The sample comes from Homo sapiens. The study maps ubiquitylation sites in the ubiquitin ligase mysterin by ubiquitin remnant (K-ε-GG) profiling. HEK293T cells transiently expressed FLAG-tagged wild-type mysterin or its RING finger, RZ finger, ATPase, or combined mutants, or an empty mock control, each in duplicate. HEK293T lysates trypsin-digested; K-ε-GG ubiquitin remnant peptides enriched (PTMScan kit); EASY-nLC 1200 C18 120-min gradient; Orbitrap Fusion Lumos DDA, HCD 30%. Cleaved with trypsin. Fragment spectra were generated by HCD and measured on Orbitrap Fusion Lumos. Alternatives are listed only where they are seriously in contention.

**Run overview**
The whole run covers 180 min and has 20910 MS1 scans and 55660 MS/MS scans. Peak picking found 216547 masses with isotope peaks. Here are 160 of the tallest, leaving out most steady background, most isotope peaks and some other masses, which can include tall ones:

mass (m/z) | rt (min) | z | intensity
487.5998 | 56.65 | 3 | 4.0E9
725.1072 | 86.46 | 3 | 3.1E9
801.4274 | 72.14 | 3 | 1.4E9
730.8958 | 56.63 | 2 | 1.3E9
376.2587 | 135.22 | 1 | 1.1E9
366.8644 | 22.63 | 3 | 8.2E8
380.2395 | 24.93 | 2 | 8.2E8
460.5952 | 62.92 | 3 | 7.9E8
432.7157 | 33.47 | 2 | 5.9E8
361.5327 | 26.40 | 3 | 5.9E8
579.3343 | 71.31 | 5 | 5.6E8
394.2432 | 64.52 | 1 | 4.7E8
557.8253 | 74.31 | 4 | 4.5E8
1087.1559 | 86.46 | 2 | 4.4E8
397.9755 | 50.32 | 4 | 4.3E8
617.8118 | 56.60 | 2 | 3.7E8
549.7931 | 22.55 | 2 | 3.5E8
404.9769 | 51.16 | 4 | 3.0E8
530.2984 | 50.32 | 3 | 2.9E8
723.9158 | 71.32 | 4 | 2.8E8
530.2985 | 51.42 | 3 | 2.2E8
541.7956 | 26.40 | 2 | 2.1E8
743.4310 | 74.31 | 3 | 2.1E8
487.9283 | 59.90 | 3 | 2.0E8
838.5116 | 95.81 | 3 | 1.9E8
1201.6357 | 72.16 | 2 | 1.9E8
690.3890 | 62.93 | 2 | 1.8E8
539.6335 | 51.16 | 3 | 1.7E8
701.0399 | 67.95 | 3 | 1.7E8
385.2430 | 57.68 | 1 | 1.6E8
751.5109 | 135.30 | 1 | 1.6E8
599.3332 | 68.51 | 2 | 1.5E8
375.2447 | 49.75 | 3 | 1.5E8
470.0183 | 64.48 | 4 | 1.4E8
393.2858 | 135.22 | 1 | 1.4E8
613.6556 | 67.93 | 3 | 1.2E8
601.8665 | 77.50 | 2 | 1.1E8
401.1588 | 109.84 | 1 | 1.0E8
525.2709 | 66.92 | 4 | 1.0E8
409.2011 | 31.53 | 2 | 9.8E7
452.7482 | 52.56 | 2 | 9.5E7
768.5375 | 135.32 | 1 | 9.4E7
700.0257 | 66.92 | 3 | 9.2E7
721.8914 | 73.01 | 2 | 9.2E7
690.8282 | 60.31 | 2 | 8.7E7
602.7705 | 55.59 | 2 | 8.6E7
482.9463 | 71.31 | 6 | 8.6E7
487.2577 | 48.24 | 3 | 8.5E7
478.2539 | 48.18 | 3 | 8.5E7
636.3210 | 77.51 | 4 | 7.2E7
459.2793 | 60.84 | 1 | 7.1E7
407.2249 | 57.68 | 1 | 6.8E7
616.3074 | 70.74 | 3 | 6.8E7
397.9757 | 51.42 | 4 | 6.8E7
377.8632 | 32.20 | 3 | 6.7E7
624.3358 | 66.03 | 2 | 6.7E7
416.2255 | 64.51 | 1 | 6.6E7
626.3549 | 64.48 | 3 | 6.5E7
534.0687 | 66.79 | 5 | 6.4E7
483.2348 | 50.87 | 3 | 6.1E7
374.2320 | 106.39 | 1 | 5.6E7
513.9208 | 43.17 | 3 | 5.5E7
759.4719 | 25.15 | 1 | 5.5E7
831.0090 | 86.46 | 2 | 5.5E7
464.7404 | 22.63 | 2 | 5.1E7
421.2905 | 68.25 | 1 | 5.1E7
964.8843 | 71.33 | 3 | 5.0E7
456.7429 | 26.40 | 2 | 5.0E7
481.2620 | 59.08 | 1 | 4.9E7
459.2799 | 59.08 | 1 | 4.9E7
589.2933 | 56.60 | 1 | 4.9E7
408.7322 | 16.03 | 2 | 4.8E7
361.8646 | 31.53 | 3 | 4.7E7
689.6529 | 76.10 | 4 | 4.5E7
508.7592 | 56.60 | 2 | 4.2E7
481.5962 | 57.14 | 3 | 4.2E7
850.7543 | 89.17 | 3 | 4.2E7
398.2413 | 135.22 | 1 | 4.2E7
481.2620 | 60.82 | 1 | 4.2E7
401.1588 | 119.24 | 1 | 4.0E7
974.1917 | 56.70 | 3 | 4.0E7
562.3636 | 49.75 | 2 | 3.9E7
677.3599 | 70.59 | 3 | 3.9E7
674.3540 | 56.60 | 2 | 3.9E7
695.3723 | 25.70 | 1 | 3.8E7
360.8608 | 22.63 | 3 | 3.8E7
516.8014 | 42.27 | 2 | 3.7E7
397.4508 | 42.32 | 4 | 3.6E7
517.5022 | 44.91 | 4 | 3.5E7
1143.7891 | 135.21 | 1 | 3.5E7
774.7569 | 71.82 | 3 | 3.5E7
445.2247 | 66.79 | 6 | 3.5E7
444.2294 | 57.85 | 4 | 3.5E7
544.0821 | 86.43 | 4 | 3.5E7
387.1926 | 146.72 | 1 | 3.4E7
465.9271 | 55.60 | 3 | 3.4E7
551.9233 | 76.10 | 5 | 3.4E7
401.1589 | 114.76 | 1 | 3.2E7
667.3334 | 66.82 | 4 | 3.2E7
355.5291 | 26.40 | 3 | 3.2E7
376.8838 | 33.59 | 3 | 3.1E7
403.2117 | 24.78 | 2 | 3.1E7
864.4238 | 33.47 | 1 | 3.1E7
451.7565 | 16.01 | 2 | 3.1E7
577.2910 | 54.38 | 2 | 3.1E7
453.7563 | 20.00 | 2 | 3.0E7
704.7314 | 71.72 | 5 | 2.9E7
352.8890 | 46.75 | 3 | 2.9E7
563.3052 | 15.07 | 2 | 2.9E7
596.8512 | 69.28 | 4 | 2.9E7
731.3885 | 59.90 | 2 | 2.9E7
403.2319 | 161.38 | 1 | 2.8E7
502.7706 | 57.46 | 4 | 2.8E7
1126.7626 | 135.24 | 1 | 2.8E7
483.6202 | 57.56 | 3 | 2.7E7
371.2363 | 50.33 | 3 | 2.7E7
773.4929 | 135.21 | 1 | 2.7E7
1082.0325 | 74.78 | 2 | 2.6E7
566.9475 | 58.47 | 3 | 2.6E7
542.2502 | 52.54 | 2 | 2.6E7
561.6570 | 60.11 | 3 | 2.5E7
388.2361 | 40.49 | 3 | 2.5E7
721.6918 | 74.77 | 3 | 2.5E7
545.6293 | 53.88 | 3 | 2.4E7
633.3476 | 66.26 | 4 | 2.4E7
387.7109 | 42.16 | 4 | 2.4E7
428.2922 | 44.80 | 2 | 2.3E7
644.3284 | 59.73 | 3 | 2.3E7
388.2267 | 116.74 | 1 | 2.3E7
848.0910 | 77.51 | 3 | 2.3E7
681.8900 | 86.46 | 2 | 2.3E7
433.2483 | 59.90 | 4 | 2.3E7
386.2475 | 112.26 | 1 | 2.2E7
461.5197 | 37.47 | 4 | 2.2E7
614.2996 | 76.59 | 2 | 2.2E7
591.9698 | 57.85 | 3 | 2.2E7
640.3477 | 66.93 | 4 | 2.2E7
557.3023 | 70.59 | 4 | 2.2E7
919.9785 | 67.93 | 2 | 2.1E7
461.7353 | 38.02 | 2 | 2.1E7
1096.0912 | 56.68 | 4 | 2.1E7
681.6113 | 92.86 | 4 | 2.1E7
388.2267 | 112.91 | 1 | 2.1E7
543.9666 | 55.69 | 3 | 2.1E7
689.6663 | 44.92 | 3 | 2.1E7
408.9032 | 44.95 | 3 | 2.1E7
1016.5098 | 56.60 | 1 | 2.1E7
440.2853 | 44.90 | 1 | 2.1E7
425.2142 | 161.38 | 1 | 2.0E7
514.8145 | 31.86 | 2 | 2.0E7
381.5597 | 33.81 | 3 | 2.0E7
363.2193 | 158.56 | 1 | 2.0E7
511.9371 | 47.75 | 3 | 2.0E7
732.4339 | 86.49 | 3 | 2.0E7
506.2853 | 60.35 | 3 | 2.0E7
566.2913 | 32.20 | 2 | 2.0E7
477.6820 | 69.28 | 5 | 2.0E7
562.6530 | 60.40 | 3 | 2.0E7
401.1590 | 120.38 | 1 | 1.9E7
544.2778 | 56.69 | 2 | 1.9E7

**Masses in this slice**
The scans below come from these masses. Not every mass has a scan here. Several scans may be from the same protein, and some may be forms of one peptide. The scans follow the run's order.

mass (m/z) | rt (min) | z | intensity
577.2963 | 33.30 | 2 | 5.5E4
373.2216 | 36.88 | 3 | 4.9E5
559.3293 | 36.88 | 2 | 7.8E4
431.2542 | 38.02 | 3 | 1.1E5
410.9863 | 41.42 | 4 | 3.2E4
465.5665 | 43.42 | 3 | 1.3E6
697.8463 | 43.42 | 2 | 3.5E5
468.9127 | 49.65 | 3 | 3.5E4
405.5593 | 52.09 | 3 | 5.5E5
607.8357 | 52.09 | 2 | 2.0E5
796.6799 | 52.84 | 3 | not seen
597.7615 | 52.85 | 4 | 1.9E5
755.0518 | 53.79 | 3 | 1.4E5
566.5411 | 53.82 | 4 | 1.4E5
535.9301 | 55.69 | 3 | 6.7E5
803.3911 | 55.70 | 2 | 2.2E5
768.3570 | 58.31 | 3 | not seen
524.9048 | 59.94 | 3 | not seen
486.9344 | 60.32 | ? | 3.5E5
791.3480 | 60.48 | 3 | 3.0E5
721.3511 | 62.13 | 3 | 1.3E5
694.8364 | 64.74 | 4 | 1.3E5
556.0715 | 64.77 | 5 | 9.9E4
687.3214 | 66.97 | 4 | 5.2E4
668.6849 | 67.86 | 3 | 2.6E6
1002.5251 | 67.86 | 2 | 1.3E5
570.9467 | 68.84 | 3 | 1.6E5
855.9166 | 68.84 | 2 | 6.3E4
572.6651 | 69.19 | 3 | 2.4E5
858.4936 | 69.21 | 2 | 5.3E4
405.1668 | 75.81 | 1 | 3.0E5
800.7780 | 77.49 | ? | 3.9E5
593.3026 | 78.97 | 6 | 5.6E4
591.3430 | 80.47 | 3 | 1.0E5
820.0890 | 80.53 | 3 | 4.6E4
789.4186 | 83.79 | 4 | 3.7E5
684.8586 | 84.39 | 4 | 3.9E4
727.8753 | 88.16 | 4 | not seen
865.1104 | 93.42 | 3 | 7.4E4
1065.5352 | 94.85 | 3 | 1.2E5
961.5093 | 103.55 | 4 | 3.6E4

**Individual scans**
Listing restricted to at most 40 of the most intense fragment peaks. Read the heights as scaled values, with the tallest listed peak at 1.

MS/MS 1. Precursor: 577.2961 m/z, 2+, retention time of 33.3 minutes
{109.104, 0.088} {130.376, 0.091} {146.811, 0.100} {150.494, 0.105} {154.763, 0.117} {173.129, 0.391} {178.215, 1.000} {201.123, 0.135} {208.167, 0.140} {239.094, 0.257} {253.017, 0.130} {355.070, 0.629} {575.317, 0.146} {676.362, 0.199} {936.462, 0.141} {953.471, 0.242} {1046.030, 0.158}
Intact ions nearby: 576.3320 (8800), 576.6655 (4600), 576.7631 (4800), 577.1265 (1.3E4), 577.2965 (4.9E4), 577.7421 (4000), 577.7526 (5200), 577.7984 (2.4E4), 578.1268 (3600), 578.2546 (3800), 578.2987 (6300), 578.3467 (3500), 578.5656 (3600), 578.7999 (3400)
Proposed peptides:
1. SLNYTGEK[GG]K [75%]
2. SLNYTGEKK[GG] [15%]
Fragment matches (best match): 173.13 a2, 201.12 b2, 575.32 y4, 676.36 y5, 953.47 y7

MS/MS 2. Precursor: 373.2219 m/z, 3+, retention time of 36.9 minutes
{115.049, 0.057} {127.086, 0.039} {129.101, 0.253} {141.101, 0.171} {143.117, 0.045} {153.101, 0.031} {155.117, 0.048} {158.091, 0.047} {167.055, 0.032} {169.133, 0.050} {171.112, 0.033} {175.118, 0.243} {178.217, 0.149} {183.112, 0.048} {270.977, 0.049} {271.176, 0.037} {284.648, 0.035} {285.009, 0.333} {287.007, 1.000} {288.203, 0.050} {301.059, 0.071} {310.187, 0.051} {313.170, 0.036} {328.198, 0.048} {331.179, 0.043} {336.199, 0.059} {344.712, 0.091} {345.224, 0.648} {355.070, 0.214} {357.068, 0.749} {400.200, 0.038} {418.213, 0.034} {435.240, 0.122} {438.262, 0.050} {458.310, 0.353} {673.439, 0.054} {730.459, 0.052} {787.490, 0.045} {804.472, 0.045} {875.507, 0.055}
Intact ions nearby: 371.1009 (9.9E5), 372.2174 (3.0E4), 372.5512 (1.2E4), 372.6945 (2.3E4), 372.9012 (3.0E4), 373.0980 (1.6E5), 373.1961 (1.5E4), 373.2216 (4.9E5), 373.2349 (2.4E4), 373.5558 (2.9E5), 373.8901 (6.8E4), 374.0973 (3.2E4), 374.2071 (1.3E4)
Proposed peptides:
1. KAMSK[GG]LGLR [99%]
Fragment matches: 158.09 y1-NH3, 175.12 y1, 183.11 b2-NH3, 271.18 y2-NH3, 288.20 y2, 313.17 b3-H2O, 328.20 y3-NH3, 331.18 b3, 345.22 y3, 400.20 b4-H2O, 418.21 b4, 458.31 y4, 787.49 y6

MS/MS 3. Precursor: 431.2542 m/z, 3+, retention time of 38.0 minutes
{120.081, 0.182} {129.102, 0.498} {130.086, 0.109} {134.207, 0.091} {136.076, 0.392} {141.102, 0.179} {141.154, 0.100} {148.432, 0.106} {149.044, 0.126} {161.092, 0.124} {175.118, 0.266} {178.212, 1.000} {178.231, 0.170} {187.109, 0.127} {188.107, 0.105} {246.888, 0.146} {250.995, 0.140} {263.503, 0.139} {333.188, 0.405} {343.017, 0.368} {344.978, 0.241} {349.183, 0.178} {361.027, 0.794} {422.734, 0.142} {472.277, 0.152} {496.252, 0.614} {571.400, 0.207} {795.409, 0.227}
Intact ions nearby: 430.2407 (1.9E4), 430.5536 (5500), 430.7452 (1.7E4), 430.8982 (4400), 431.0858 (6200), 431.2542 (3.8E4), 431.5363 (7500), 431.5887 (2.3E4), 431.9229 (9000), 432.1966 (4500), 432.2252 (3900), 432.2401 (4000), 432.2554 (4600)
Proposed peptides:
1. KVGIVGK[GG]YGTR [90%]
Fragment matches: 136.08 Imm-Y, 175.12 y1, 333.19 y3, 496.25 y4, 795.41 y6

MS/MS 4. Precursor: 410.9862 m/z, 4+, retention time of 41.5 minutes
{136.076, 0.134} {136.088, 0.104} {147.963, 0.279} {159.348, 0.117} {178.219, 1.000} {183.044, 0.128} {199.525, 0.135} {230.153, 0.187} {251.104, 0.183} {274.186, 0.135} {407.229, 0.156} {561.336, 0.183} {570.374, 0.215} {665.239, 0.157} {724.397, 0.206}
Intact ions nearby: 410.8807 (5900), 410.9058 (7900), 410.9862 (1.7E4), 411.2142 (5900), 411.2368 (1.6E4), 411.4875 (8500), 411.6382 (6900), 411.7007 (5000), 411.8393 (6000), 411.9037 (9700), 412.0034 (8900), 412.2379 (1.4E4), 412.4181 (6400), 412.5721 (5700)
Proposed peptides:
1. AGK[GG]KPLAHYSSLVR [30%]
2. AGKK[GG]PLAHYSSLVR [30%]
3. none of these [40%]
Fragment matches (best match): 136.08 Imm-Y, 274.19 y2, 561.34 y5, 724.40 y6

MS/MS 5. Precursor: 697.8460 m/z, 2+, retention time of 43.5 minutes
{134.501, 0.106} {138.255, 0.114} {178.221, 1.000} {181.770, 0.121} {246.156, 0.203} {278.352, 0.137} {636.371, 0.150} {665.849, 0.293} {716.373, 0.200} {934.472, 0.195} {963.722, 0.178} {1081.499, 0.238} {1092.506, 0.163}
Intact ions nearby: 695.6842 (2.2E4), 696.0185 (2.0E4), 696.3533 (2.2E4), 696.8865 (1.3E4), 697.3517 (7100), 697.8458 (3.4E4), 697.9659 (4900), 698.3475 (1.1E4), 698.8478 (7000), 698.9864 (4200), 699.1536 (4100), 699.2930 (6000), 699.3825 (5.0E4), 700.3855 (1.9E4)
Proposed peptides:
1. K[GG]AM[Oxidation]FANQLDAR [90%]
Fragment matches: 246.16 y2, 665.85 precursor-CH4SO²⁺, 716.37 y6, 934.47 y8, 1081.50 y9

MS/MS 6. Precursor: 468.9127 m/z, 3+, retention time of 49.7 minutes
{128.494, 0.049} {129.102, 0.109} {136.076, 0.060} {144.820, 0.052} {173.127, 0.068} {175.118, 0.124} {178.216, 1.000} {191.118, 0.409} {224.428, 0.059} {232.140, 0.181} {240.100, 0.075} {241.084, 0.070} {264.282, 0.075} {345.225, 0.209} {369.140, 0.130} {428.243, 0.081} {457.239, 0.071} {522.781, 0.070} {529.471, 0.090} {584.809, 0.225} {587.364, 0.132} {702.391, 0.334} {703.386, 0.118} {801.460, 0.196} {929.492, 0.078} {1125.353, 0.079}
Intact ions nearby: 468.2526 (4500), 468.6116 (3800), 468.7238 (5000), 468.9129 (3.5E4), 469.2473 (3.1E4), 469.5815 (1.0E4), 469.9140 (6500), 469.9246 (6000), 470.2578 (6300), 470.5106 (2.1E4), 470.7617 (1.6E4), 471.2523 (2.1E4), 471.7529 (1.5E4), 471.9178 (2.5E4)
Proposed peptides:
1. AFQEQVDK[GG]LGR [99%]
Fragment matches: 175.12 y1, 191.12 a2, 232.14 y2, 345.23 y3, 457.24 int. VDK[GG], 584.81 y9-H2O²⁺, 587.36 y4, 702.39 y5, 801.46 y6

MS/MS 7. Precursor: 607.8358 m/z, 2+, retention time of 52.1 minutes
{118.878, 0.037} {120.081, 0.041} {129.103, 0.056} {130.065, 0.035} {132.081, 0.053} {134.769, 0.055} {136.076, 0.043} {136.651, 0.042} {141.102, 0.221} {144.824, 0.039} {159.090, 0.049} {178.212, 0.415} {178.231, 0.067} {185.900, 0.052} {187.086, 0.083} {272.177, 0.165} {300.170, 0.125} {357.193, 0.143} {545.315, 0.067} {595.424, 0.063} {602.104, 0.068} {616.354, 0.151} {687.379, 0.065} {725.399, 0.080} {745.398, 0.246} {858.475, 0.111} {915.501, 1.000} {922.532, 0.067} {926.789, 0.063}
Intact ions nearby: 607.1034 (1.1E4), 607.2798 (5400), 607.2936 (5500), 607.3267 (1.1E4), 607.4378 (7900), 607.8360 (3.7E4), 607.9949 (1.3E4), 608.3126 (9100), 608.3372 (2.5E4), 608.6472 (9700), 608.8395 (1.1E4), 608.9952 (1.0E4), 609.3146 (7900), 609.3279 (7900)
Proposed peptides:
1. LWGLEAQK[GG]R [99%]
Fragment matches: 159.09 Imm-W, 272.18 a2, 300.17 b2, 357.19 b3, 545.32 y3, 616.35 y4, 745.40 y5, 858.48 y6, 915.50 y7

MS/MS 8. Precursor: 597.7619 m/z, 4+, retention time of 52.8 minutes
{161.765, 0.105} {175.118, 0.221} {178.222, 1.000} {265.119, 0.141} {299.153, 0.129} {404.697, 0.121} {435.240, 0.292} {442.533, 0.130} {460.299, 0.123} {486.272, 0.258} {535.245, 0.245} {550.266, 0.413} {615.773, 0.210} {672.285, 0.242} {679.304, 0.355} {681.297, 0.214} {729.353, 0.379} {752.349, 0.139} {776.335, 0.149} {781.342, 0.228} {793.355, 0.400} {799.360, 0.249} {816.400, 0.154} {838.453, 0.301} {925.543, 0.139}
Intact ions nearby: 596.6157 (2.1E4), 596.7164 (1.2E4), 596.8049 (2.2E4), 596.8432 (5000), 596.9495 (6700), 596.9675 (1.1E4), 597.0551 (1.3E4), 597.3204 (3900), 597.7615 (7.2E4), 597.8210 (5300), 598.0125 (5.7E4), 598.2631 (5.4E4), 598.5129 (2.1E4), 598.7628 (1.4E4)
Proposed peptides:
1. EYK[GG]EAIHDM[Oxidation]NFSNEDM[Oxidation]IR [90%]
Fragment matches: 175.12 y1, 265.12 a2, 435.24 y3, 535.25 b3, 550.27 y4, 672.29 b10-H2O²⁺, 679.30 y5, 681.30 b10²⁺, 729.35 y6-CH4SO, 776.34 y6-NH3, 793.36 y6

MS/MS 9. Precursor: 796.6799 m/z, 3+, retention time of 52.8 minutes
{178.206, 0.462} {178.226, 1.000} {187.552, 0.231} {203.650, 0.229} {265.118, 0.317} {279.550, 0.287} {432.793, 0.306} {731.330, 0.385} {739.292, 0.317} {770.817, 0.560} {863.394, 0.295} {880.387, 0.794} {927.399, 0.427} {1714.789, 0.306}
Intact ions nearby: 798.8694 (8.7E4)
Proposed peptides:
1. EYK[GG]EAIHDM[Oxidation]NFSNEDM[Oxidation]IR [60%]
2. none of these [40%]
Fragment matches: 265.12 a2, 770.82 y12²⁺, 880.39 y7, 927.40 y15²⁺

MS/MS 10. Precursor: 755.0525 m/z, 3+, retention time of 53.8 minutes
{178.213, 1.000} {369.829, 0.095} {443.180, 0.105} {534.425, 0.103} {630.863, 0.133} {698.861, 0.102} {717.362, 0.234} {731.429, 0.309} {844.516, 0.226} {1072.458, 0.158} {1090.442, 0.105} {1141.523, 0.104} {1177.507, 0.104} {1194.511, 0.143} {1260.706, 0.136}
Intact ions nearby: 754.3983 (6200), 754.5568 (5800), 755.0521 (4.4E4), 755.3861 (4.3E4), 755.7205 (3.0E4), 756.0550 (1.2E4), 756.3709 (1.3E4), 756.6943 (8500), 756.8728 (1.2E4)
Proposed peptides:
1. EREEQETTSSK[GG]ITELQLK [60%]
2. none of these [40%]
Fragment matches: 443.18 b7-NH3²⁺, 630.86 y10²⁺, 731.43 y6, 844.52 y7, 1072.46 b9-H2O, 1177.51 b10, 1260.71 y10

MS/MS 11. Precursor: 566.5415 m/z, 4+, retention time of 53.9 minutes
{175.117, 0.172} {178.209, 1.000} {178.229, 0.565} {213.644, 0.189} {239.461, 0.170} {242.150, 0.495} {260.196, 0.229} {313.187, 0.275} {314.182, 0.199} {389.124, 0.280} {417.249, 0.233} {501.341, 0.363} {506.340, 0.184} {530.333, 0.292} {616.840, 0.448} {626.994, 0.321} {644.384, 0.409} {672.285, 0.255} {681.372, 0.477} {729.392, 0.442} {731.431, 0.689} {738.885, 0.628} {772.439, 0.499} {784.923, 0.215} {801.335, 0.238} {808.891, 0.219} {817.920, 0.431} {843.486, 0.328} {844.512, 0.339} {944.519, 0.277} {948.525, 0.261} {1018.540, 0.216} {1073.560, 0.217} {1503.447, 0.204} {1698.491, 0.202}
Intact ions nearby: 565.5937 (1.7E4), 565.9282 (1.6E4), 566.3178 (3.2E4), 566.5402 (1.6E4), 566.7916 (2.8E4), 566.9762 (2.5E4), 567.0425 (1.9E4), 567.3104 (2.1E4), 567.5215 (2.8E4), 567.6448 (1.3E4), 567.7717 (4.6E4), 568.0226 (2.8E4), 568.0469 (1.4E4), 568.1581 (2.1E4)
Proposed peptides:
1. EREEQETTSSK[GG]ITELQLK [90%]
Fragment matches: 260.20 y2, 501.34 y4, 672.29 b5, 681.37 y11²⁺, 731.43 y6, 801.34 b6, 844.51 y7

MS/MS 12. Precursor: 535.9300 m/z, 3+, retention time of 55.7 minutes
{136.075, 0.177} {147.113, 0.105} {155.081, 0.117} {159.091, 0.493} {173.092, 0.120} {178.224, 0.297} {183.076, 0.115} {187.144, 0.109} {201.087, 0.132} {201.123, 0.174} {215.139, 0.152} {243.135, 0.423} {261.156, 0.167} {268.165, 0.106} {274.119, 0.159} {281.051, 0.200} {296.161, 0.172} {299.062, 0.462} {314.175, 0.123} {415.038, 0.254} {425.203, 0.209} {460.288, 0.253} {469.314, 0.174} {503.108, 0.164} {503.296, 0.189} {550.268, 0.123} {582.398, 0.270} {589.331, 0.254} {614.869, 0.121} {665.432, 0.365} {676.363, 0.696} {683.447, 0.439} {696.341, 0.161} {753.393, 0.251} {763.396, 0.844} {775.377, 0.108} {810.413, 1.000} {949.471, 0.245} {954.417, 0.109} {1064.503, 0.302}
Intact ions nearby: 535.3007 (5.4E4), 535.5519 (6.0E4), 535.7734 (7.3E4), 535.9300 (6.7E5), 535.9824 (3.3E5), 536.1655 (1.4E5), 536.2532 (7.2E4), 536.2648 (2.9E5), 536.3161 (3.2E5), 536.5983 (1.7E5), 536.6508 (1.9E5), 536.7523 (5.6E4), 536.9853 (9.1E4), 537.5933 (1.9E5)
Proposed peptides:
1. EALEVDWSSEK[GG]AK [90%]
2. EALEVDWSSEKAK[GG] [5%]
Fragment matches (best match): 147.11 y1, 159.09 Imm-W, 173.09 a2, 183.08 b2-H2O, 201.09 b2, 201.12 y2-NH3, 215.14 int. LE-CO, 243.14 int. LE, 274.12 int. WS, 296.16 b3-H2O, 314.18 b3, 425.20 b4-H2O, 460.29 y3, 589.33 y4, 676.36 y5, 763.40 y6, 949.47 y7, 1064.50 y8

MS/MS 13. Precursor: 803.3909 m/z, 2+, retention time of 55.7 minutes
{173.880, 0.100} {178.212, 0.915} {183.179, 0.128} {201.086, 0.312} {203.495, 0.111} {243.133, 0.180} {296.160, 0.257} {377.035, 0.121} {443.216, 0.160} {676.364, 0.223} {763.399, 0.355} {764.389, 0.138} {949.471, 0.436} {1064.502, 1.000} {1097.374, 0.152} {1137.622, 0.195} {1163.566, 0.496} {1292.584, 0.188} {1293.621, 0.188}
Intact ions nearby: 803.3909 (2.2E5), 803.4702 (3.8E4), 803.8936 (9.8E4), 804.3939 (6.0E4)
The same neutral mass as scan 12, in a different charge state and at about the same time. Recurring here: that scan's b2, y5, y6, y7 and y8.
Proposed peptides:
1. EALEVDWSSEK[GG]AK [90%]
2. EALEVDWSSEKAK[GG] [10%]
Fragment matches (best match): 201.09 b2, 243.13 int. LE, 296.16 b3-H2O, 443.22 b4, 676.36 y5, 763.40 y6, 949.47 y7, 1064.50 y8, 1163.57 y9

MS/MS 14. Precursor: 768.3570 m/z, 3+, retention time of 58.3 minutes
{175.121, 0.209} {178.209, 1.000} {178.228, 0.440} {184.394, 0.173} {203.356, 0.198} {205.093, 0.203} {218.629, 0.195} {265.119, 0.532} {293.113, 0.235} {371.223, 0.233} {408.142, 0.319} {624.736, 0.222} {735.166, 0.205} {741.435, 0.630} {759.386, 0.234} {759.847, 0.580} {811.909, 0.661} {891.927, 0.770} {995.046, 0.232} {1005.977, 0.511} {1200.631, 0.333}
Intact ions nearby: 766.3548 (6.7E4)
Proposed peptides:
1. YEDIC[Carbamidomethyl]PSTHNMDVPNIK[GG]R [90%]
Fragment matches: 175.12 y1, 265.12 a2, 293.11 b2, 371.22 y5²⁺, 408.14 b3, 741.44 y5, 811.91 y13²⁺, 891.93 y14²⁺, 1005.98 y16²⁺, 1200.63 y9

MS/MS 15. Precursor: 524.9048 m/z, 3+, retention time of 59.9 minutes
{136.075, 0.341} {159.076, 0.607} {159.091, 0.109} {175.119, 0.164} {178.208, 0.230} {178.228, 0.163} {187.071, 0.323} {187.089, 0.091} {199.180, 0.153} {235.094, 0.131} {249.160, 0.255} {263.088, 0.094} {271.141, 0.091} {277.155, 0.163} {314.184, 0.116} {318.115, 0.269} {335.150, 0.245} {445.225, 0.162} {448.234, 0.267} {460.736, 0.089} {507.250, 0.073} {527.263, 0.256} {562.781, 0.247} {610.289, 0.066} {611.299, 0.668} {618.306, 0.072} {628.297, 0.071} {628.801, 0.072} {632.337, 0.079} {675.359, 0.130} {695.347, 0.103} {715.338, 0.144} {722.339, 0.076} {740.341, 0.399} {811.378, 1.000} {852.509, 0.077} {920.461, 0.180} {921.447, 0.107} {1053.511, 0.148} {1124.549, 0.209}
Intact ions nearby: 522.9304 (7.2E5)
Proposed peptides:
1. DAMMAK[GG]AEYLC[Carbamidomethyl]R [99%]
Fragment matches: 136.08 Imm-Y, 159.08 a2, 175.12 y1, 187.07 b2, 235.09 int. MM-CO, 249.16 int. YL-CO, 263.09 int. MM, 277.16 int. YL, 314.18 int. AK[GG], 318.12 b3, 335.15 y2, 445.23 int. MAK[GG], 448.23 y3, 527.26 y7²⁺, 562.78 y8²⁺, 611.30 y4, 628.30 y9²⁺, 628.80 y9²⁺ iso1, 740.34 y5, 811.38 y6, 1053.51 y7, 1124.55 y8

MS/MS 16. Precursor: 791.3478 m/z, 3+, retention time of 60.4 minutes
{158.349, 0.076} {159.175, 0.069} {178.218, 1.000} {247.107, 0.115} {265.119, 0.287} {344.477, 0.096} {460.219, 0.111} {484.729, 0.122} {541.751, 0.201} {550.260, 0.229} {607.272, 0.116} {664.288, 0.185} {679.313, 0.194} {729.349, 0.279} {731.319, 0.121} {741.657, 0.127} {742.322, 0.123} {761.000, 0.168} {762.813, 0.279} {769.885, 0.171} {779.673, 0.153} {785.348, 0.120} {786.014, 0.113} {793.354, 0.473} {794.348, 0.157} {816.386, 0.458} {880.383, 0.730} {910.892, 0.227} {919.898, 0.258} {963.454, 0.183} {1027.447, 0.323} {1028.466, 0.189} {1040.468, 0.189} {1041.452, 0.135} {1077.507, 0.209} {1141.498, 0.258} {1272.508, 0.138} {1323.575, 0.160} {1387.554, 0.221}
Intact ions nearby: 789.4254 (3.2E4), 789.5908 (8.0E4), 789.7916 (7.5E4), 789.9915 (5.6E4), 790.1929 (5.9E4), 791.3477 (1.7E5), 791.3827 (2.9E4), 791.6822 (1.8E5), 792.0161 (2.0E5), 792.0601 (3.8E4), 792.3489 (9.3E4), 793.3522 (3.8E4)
Relative to scan 8, the neutral mass is about 16.00 Da lighter. Shared peaks include scan 8's y4, y5 and y6.
Proposed peptides:
1. EYK[GG]EAIHDMNFSNEDM[Oxidation]IR [99%]
Fragment matches: 265.12 a2, 484.73 b7-NH3²⁺, 541.75 b8-H2O²⁺, 550.26 y4, 607.27 b9-H2O²⁺, 664.29 b4, 679.31 y5, 729.35 y6-CH4SO, 762.81 y12²⁺, 785.35 precursor-H2O³⁺, 793.35 y6, 816.39 y7-CH4SO, 880.38 y7, 910.89 y15-NH3²⁺, 963.45 y8-CH4SO, 1027.45 y8, 1040.47 y16²⁺, 1141.50 y9, 1387.55 y11

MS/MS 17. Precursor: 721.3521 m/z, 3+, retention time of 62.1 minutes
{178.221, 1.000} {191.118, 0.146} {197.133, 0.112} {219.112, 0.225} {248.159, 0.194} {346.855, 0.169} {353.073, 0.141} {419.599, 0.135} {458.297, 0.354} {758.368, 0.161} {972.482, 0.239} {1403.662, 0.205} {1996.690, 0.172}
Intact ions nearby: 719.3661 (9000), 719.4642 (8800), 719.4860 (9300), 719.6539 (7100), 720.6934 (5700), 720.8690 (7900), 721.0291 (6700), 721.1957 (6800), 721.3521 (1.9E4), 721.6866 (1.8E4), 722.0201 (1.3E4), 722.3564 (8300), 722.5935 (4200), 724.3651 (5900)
Proposed peptides:
1. FAEGK[GG]LFEETGHEDPITK [60%]
2. none of these [40%]
Fragment matches: 191.12 a2, 219.11 b2, 248.16 y2, 458.30 y4, 758.37 y13²⁺, 972.48 y16²⁺

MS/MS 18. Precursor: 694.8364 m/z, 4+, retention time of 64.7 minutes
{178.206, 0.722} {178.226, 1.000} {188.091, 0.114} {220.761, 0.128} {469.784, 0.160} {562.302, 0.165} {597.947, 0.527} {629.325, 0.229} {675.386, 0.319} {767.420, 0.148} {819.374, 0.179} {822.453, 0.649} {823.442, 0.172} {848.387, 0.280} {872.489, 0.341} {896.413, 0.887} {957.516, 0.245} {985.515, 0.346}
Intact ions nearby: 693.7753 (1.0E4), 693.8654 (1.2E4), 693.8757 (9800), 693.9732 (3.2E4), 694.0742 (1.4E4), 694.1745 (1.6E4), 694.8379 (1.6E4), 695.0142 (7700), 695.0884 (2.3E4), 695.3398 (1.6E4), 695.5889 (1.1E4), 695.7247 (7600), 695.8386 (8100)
Proposed peptides:
1. RYELLFYPGDGSVEMHDVK[GG]NHR [90%]
Fragment matches: 562.30 b4, 597.95 y15³⁺, 675.39 b5, 767.42 y5, 819.37 y13²⁺, 822.45 b6, 896.41 y15²⁺, 957.52 a7, 985.52 b7

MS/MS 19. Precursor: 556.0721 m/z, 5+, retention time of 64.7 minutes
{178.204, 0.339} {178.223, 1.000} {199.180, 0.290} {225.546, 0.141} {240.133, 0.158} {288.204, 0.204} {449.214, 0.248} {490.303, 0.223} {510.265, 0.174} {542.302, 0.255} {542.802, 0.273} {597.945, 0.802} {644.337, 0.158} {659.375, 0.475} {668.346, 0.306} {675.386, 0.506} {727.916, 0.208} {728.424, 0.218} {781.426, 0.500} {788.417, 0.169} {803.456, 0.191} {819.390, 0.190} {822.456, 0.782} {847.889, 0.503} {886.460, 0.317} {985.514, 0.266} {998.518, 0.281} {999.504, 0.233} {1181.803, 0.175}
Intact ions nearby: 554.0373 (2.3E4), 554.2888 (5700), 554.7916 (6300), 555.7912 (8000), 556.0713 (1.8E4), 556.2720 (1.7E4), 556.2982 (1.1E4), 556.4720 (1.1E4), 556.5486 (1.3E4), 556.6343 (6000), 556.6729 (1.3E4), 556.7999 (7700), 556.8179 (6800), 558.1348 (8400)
The same neutral mass as scan 18, in a different charge state and at about the same time. Recurring here: scan 18's b5, b6, b7, y13²⁺ and y15³⁺.
Proposed peptides:
1. RYELLFYPGDGSVEMHDVK[GG]NHR [90%]
Fragment matches: 449.21 b3, 510.27 y7²⁺, 597.95 y15³⁺, 675.39 b5, 819.39 y13²⁺, 822.46 b6, 847.89 y14²⁺, 985.51 b7

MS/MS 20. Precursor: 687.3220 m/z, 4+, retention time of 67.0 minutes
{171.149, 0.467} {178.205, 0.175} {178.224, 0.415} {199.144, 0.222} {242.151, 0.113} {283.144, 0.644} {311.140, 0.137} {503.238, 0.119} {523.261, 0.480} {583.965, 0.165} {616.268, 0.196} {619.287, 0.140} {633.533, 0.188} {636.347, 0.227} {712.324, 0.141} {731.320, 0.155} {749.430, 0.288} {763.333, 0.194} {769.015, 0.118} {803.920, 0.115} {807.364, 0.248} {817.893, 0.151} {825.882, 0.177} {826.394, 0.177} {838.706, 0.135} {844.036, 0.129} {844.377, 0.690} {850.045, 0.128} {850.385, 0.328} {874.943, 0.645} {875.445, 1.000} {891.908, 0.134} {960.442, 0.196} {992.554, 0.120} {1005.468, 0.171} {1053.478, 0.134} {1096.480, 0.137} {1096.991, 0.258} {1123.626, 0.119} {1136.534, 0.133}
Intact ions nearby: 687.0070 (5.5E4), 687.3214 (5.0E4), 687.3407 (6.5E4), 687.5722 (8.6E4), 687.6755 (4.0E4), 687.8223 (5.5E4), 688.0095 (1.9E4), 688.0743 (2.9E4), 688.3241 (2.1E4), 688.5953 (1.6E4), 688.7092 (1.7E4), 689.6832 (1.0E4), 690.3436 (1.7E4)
Proposed peptides:
1. VVQDLSGEHMGAVWTMK[GG]FSHC[Carbamidomethyl]GR [90%]
Fragment matches: 171.15 a2, 199.14 b2, 503.24 y7²⁺, 616.27 y5, 619.29 y9²⁺, 712.32 y10²⁺, 731.32 y18³⁺, 763.33 y6, 769.02 y19³⁺, 807.36 y20³⁺, 825.88 y13²⁺, 850.05 y21³⁺, 850.39 y21³⁺ iso1, 1005.47 y7, 1096.48 y18²⁺, 1096.99 y18²⁺ iso1

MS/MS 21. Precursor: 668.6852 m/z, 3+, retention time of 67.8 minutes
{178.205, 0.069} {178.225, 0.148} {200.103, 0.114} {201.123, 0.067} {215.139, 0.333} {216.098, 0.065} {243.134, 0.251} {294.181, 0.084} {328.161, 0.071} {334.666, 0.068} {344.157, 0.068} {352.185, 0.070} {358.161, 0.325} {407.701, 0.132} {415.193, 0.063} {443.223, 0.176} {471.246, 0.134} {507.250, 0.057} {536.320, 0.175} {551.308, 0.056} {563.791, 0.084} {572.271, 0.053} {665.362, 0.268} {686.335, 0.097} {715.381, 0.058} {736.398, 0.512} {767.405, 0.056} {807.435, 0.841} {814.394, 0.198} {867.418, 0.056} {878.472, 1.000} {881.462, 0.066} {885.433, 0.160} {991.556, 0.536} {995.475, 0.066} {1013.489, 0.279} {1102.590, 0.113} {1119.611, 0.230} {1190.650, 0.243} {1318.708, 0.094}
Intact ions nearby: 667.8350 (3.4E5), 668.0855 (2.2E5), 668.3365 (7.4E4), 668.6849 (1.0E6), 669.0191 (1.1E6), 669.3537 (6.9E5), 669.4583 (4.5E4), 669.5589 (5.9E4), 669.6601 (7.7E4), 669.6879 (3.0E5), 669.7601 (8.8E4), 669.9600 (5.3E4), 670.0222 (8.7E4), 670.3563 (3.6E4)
Proposed peptides:
1. IEDLSQQAQLAAAEK[GG]FK [99%]
Fragment matches: 200.10 int. QA, 201.12 int. LS, 215.14 a2, 216.10 int. SQ, 243.13 b2, 294.18 y2, 328.16 int. QQA, 344.16 int. SQQ, 358.16 b3, 415.19 int. SQQA, 443.22 int. AEK[GG], 471.25 b4, 536.32 y3, 551.31 y9-H2O²⁺, 665.36 y4, 686.34 b6, 715.38 y12-NH3²⁺, 736.40 y5, 767.41 y13²⁺, 807.44 y6, 814.39 b7, 867.42 b8-H2O, 878.47 y7, 881.46 y15²⁺, 885.43 b8, 991.56 y8, 995.48 b9-H2O, 1013.49 b9, 1102.59 y9-NH3, 1119.61 y9, 1190.65 y10, 1318.71 y11

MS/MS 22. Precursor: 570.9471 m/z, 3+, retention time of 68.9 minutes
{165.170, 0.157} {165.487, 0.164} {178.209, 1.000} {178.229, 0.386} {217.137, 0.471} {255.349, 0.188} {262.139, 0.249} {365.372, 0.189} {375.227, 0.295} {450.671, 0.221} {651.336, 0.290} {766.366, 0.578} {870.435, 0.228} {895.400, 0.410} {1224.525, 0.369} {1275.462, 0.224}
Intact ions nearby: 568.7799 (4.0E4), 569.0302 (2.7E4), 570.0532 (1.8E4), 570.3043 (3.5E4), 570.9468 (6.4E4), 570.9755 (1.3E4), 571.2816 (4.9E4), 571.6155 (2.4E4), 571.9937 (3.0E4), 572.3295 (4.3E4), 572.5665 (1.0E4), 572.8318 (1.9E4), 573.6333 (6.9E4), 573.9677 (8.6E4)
Proposed peptides:
1. MIK[GG]SELEDFELDK [90%]
Fragment matches: 217.14 a2, 262.14 y2, 375.23 y3, 651.34 y5, 766.37 y6, 895.40 y7

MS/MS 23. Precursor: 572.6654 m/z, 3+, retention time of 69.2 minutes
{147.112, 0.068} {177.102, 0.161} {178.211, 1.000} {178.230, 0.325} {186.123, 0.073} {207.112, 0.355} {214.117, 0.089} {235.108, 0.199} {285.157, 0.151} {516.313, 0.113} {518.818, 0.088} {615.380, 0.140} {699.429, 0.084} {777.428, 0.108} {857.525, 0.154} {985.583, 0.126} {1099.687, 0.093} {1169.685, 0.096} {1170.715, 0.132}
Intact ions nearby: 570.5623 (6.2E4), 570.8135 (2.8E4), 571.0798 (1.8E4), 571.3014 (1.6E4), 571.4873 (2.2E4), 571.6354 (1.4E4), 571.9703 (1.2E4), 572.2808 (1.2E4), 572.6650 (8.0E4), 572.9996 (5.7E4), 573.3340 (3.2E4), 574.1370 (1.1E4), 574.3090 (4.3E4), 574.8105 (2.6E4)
Proposed peptides:
1. YAVNVALQK[GG]VQQLK [99%]
Fragment matches: 147.11 y1, 207.11 a2, 235.11 b2, 285.16 int. AVN, 516.31 y4, 615.38 y5, 857.53 y6, 985.58 y7, 1169.69 y9

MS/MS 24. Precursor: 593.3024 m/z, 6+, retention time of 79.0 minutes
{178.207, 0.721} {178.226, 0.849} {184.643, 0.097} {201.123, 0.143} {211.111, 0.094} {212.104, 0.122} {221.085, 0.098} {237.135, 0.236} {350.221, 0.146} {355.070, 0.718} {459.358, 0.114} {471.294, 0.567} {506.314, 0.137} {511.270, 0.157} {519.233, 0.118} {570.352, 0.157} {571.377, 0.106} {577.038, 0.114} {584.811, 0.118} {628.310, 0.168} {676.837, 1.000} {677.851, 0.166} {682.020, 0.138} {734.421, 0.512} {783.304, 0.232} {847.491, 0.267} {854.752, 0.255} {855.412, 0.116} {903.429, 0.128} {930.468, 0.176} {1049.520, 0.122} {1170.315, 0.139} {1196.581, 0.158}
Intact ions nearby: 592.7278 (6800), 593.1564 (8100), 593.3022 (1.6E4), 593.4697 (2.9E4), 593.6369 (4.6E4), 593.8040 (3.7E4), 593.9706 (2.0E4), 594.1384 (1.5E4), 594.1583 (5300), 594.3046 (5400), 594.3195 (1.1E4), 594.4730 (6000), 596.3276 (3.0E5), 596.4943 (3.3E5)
Proposed peptides:
1. VHLVGIDIFTGK[GG]KYEDIC[Carbamidomethyl]PSTHNMDVPNIK [45%]
2. VHLVGIDIFTGKK[GG]YEDIC[Carbamidomethyl]PSTHNMDVPNIK [45%]
Fragment matches (best match): 212.10 int. PN, 237.14 b2, 350.22 b3, 471.29 y4, 506.31 b5, 570.35 y5, 628.31 y11²⁺, 676.84 y12²⁺, 734.42 b7, 847.49 b8, 903.43 y22³⁺, 930.47 y8, 1049.52 y9-H2O

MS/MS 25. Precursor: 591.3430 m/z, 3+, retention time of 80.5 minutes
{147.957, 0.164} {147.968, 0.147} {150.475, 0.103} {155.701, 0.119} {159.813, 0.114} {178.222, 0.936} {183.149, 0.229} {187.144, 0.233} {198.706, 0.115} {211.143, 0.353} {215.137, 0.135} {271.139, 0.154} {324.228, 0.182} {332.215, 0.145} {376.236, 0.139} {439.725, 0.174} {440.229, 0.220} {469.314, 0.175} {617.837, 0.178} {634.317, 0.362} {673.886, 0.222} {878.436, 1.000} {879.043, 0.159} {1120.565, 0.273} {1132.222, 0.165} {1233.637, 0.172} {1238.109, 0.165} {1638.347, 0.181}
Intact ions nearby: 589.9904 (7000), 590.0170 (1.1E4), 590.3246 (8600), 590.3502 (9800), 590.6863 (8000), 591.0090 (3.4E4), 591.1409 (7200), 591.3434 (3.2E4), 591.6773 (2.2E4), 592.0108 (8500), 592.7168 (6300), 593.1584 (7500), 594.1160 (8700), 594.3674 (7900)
Proposed peptides: not identified

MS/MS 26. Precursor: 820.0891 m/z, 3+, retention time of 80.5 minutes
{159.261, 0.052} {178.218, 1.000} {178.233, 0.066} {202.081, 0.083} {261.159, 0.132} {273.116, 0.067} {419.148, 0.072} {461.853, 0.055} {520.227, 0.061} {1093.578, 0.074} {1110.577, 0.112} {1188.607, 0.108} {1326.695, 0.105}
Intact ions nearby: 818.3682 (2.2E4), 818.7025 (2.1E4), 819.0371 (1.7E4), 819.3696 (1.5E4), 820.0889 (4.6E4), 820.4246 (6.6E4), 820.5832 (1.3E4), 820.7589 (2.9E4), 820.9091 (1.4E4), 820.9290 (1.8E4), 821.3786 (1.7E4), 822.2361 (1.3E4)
Proposed peptides:
1. SNASLTNNQNLIQSLK[GG]EDLNK [60%]
2. none of these [40%]
Fragment matches: 202.08 b2, 261.16 y2, 273.12 b3, 1093.58 y18²⁺, 1188.61 y9

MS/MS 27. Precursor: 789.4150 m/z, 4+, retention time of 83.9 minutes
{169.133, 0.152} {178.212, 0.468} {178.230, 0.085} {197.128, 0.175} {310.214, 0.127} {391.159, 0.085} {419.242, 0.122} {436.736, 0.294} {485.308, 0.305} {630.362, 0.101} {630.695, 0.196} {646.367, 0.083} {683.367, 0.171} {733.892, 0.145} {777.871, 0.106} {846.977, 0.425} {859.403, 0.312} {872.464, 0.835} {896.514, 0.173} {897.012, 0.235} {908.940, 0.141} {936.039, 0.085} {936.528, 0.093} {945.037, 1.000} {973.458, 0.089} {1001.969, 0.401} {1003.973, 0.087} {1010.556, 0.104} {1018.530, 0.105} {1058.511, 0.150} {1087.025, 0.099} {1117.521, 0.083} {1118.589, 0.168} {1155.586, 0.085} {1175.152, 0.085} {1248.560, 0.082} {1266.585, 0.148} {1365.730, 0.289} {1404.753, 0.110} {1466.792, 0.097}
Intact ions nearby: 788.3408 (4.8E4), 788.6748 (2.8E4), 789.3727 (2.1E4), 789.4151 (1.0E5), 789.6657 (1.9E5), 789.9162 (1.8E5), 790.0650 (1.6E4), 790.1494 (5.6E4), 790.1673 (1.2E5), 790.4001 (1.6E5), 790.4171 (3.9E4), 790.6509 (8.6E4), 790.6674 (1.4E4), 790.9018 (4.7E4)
Proposed peptides:
1. ESGYAGK[GG]ISQMPVILTPLHFDRDPLQK [90%]
Fragment matches: 169.13 int. PV-CO, 197.13 int. PV, 310.21 int. PVI, 485.31 y4, 630.36 y16³⁺, 630.70 y16³⁺ iso1, 683.37 y11²⁺, 733.89 y12²⁺, 846.98 y14²⁺, 896.51 y15²⁺, 897.01 y15²⁺ iso1, 936.04 y16-H2O²⁺, 936.53 y16-NH3²⁺, 945.04 y16²⁺, 1010.56 y17²⁺, 1018.53 y8, 1117.52 b10-H2O, 1155.59 y9, 1248.56 b11-H2O, 1266.59 b11, 1365.73 y11, 1466.79 y12

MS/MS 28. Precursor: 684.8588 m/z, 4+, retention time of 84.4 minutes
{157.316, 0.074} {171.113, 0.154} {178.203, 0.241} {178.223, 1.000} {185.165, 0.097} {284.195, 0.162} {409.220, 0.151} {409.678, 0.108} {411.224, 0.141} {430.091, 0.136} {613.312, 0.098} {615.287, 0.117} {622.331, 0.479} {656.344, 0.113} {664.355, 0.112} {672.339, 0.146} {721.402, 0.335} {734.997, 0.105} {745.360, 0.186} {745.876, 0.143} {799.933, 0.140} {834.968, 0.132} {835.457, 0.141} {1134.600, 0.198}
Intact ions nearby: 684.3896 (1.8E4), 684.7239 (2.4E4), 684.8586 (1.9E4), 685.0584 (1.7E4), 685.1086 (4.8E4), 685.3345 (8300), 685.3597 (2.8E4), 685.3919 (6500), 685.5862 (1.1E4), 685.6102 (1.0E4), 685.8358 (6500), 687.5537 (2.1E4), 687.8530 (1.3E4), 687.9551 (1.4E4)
Proposed peptides:
1. TKYDNLHLEDLFIGNK[GG]VNVFSR [90%]
Fragment matches: 409.22 y3, 615.29 b10²⁺, 622.33 y5, 721.40 y6, 745.36 b12²⁺, 1134.60 y9

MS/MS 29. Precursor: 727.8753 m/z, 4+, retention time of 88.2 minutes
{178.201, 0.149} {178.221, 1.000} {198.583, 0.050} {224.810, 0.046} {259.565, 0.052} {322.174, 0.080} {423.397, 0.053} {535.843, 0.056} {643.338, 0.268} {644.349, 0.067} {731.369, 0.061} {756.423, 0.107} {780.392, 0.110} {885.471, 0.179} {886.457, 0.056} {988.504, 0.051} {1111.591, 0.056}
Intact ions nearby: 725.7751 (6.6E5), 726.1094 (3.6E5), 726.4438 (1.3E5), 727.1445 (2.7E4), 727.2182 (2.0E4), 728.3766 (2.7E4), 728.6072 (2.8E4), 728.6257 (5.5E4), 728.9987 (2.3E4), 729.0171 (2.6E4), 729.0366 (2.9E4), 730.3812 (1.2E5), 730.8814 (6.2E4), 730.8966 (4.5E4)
Proposed peptides:
1. VLK[GG]HGGELYFSDVYTSLELPEEIR [60%]
2. none of these [40%]
Fragment matches: 322.17 y5²⁺, 643.34 y5, 756.42 y6, 780.39 b13²⁺, 885.47 y7, 1111.59 b9

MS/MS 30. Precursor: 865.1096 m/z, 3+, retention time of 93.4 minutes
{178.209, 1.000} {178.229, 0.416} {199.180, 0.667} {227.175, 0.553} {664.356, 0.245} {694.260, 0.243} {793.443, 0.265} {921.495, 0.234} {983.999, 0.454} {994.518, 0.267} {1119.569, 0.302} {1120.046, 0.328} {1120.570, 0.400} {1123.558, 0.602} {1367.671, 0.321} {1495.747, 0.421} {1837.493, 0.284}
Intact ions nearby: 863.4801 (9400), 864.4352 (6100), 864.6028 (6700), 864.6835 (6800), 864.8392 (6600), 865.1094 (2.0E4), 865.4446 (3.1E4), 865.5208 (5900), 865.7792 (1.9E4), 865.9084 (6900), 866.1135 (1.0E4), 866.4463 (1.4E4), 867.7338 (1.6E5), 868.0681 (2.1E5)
Proposed peptides:
1. LLEPSSPQFVQMLSWTSKIC[Carbamidomethyl]K[GG] [80%]
2. LLEPSSPQFVQMLSWTSK[GG]IC[Carbamidomethyl]K [10%]
Fragment matches (best match): 199.18 a2, 227.18 b2, 984.00 y15²⁺, 1119.57 y18²⁺, 1123.56 y8, 1367.67 y10, 1495.75 y11

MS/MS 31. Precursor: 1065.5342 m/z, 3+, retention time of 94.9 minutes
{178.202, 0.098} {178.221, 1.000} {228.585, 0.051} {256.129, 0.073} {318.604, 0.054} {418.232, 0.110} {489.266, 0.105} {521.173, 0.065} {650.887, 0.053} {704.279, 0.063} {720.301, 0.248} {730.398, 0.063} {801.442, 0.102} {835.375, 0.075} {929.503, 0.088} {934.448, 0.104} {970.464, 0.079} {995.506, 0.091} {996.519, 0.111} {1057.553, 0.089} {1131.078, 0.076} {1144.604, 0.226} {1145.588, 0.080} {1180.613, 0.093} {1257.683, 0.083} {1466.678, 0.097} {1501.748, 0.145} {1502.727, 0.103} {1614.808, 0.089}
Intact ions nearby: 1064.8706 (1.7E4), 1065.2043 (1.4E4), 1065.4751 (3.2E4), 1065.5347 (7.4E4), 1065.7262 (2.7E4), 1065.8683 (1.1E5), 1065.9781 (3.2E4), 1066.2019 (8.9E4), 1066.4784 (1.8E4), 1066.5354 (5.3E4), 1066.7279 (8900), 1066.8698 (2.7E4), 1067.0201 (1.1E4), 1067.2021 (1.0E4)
Proposed peptides:
1. SPASDTYIVFGEAK[GG]IEDLSQQAQLAAAEK [90%]
Fragment matches: 256.13 b3, 418.23 y4, 489.27 y5, 704.28 b7-H2O, 730.40 y7, 801.44 y8, 835.38 b8, 929.50 y9, 934.45 b9, 1057.55 y10, 1131.08 y20²⁺, 1144.60 y11, 1180.61 y21²⁺, 1257.68 y12, 1501.75 y14, 1614.81 y15

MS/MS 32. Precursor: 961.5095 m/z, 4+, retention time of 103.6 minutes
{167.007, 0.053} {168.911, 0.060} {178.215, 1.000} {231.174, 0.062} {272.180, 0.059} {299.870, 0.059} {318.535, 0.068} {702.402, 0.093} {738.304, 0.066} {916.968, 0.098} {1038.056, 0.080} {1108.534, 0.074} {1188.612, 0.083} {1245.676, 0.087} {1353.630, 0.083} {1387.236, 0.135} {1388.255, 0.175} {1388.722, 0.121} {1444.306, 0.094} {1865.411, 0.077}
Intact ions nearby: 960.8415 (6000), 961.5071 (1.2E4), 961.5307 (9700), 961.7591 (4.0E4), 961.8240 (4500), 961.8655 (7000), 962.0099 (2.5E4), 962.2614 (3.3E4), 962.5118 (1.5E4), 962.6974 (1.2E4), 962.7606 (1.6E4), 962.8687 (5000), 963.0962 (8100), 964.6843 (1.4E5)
Proposed peptides:
1. EVLTGNDEVIGQVLSTLK[GG]SEDVPYTAALTAVRPSR [60%]
2. none of these [40%]
Fragment matches: 916.97 y17²⁺, 1038.06 y18²⁺, 1188.61 y21²⁺, 1387.24 y25²⁺

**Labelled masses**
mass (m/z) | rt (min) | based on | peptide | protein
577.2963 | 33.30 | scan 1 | SLNYTGEK[GG]K (site uncertain) | FANCI
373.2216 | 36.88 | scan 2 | KAMSK[GG]LGLR | NACA (or a close relative)
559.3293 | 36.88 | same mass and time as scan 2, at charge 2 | KAMSK[GG]LGLR | NACA (or a close relative)
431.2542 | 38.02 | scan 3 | KVGIVGK[GG]YGTR | RPL37A
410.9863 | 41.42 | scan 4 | AGK[GG]KPLAHYSSLVR (only a guess) | NBR1, if the peptide is right
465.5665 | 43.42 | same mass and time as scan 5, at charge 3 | K[GG]AM[Oxidation]FANQLDAR | FANCI
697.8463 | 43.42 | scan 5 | K[GG]AM[Oxidation]FANQLDAR | FANCI
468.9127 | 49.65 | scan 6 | AFQEQVDK[GG]LGR | NR2F6
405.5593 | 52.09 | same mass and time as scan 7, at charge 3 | LWGLEAQK[GG]R | SAE1
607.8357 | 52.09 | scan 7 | LWGLEAQK[GG]R | SAE1
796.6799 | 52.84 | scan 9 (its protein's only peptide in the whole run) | EYK[GG]EAIHDM[Oxidation]NFSNEDM[Oxidation]IR (uncertain) | TCEAL4, if the peptide is right (rests on one peptide)
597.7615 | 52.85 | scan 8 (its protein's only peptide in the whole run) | EYK[GG]EAIHDM[Oxidation]NFSNEDM[Oxidation]IR | TCEAL4 (rests on one peptide)
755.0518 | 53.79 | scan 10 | EREEQETTSSK[GG]ITELQLK (uncertain) | TPR, if the peptide is right
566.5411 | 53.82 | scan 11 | EREEQETTSSK[GG]ITELQLK | TPR
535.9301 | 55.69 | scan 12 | EALEVDWSSEK[GG]AK (site uncertain) | SAE1
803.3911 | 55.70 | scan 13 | EALEVDWSSEK[GG]AK (site uncertain) | SAE1
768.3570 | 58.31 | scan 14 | YEDIC[Carbamidomethyl]PSTHNMDVPNIK[GG]R | EIF5A (or a close relative)
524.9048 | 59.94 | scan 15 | DAMMAK[GG]AEYLC[Carbamidomethyl]R | PSMD6
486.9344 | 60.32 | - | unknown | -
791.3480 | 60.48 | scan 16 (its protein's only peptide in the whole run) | EYK[GG]EAIHDMNFSNEDM[Oxidation]IR | TCEAL4 (rests on one peptide)
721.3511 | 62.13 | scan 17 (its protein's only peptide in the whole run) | FAEGK[GG]LFEETGHEDPITK (uncertain) | PREPL, if the peptide is right (rests on one peptide)
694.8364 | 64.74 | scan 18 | RYELLFYPGDGSVEMHDVK[GG]NHR | NME7
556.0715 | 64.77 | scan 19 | RYELLFYPGDGSVEMHDVK[GG]NHR | NME7
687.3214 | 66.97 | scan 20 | VVQDLSGEHMGAVWTMK[GG]FSHC[Carbamidomethyl]GR | WDR44
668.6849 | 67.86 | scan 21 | IEDLSQQAQLAAAEK[GG]FK | NACA
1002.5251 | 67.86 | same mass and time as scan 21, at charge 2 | IEDLSQQAQLAAAEK[GG]FK | NACA
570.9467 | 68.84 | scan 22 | MIK[GG]SELEDFELDK | FANCI
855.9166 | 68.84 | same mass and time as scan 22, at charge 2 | MIK[GG]SELEDFELDK | FANCI
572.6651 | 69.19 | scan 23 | YAVNVALQK[GG]VQQLK | FANCI
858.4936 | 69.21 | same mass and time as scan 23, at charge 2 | YAVNVALQK[GG]VQQLK | FANCI
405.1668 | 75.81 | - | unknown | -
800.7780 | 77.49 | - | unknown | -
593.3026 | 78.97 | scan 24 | VHLVGIDIFTGK[GG]KYEDIC[Carbamidomethyl]PSTHNMDVPNIK (site uncertain) | EIF5A (or a close relative)
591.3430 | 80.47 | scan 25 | unknown | -
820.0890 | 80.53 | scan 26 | SNASLTNNQNLIQSLK[GG]EDLNK (uncertain) | TPR, if the peptide is right
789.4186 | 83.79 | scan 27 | ESGYAGK[GG]ISQMPVILTPLHFDRDPLQK | GMPS
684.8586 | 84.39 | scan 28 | TKYDNLHLEDLFIGNK[GG]VNVFSR | NME7
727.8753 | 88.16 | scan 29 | VLK[GG]HGGELYFSDVYTSLELPEEIR (uncertain) | AS3MT, if the peptide is right
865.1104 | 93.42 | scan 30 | LLEPSSPQFVQMLSWTSKIC[Carbamidomethyl]K[GG] (site uncertain) | FANCI
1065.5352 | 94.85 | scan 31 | SPASDTYIVFGEAK[GG]IEDLSQQAQLAAAEK | NACA
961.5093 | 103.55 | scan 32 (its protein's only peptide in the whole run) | EVLTGNDEVIGQVLSTLK[GG]SEDVPYTAALTAVRPSR (uncertain) | ATP6AP1, if the peptide is right (rests on one peptide)

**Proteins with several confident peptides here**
- Scans 1, 5, 22, 23 and 30: 5 peptides of Fanconi anemia group I protein (FANCI, Q9NVI1). These scans cover residues 523-533, 713-725, 841-854, 995-1015 and 1222-1230 of its 1328 residues.
- Scans 2, 21 and 31: 3 peptides of Nascent polypeptide-associated complex subunit alpha (NACA, Q13765). These scans cover residues 78-86 and 114-144 of its 215 residues. 1 of the peptides could also come from a close relative.
- Scans 7, 12 and 13: 2 peptides of SUMO-activating enzyme subunit 1 (SAE1, Q9UBE0). These scans cover residues 25-33 and 218-230 of its 346 residues.
- Scans 14 and 24: 2 peptides of Eukaryotic translation initiation factor 5A-1 (EIF5A, P63241). These scans cover residues 56-86 of its 154 residues. Each could also come from a close relative.
- Scans 18, 19 and 28: 2 peptides of Nucleoside diphosphate kinase homolog 7 (NME7, Q9Y5B8). These scans cover residues 23-44 and 50-71 of its 376 residues.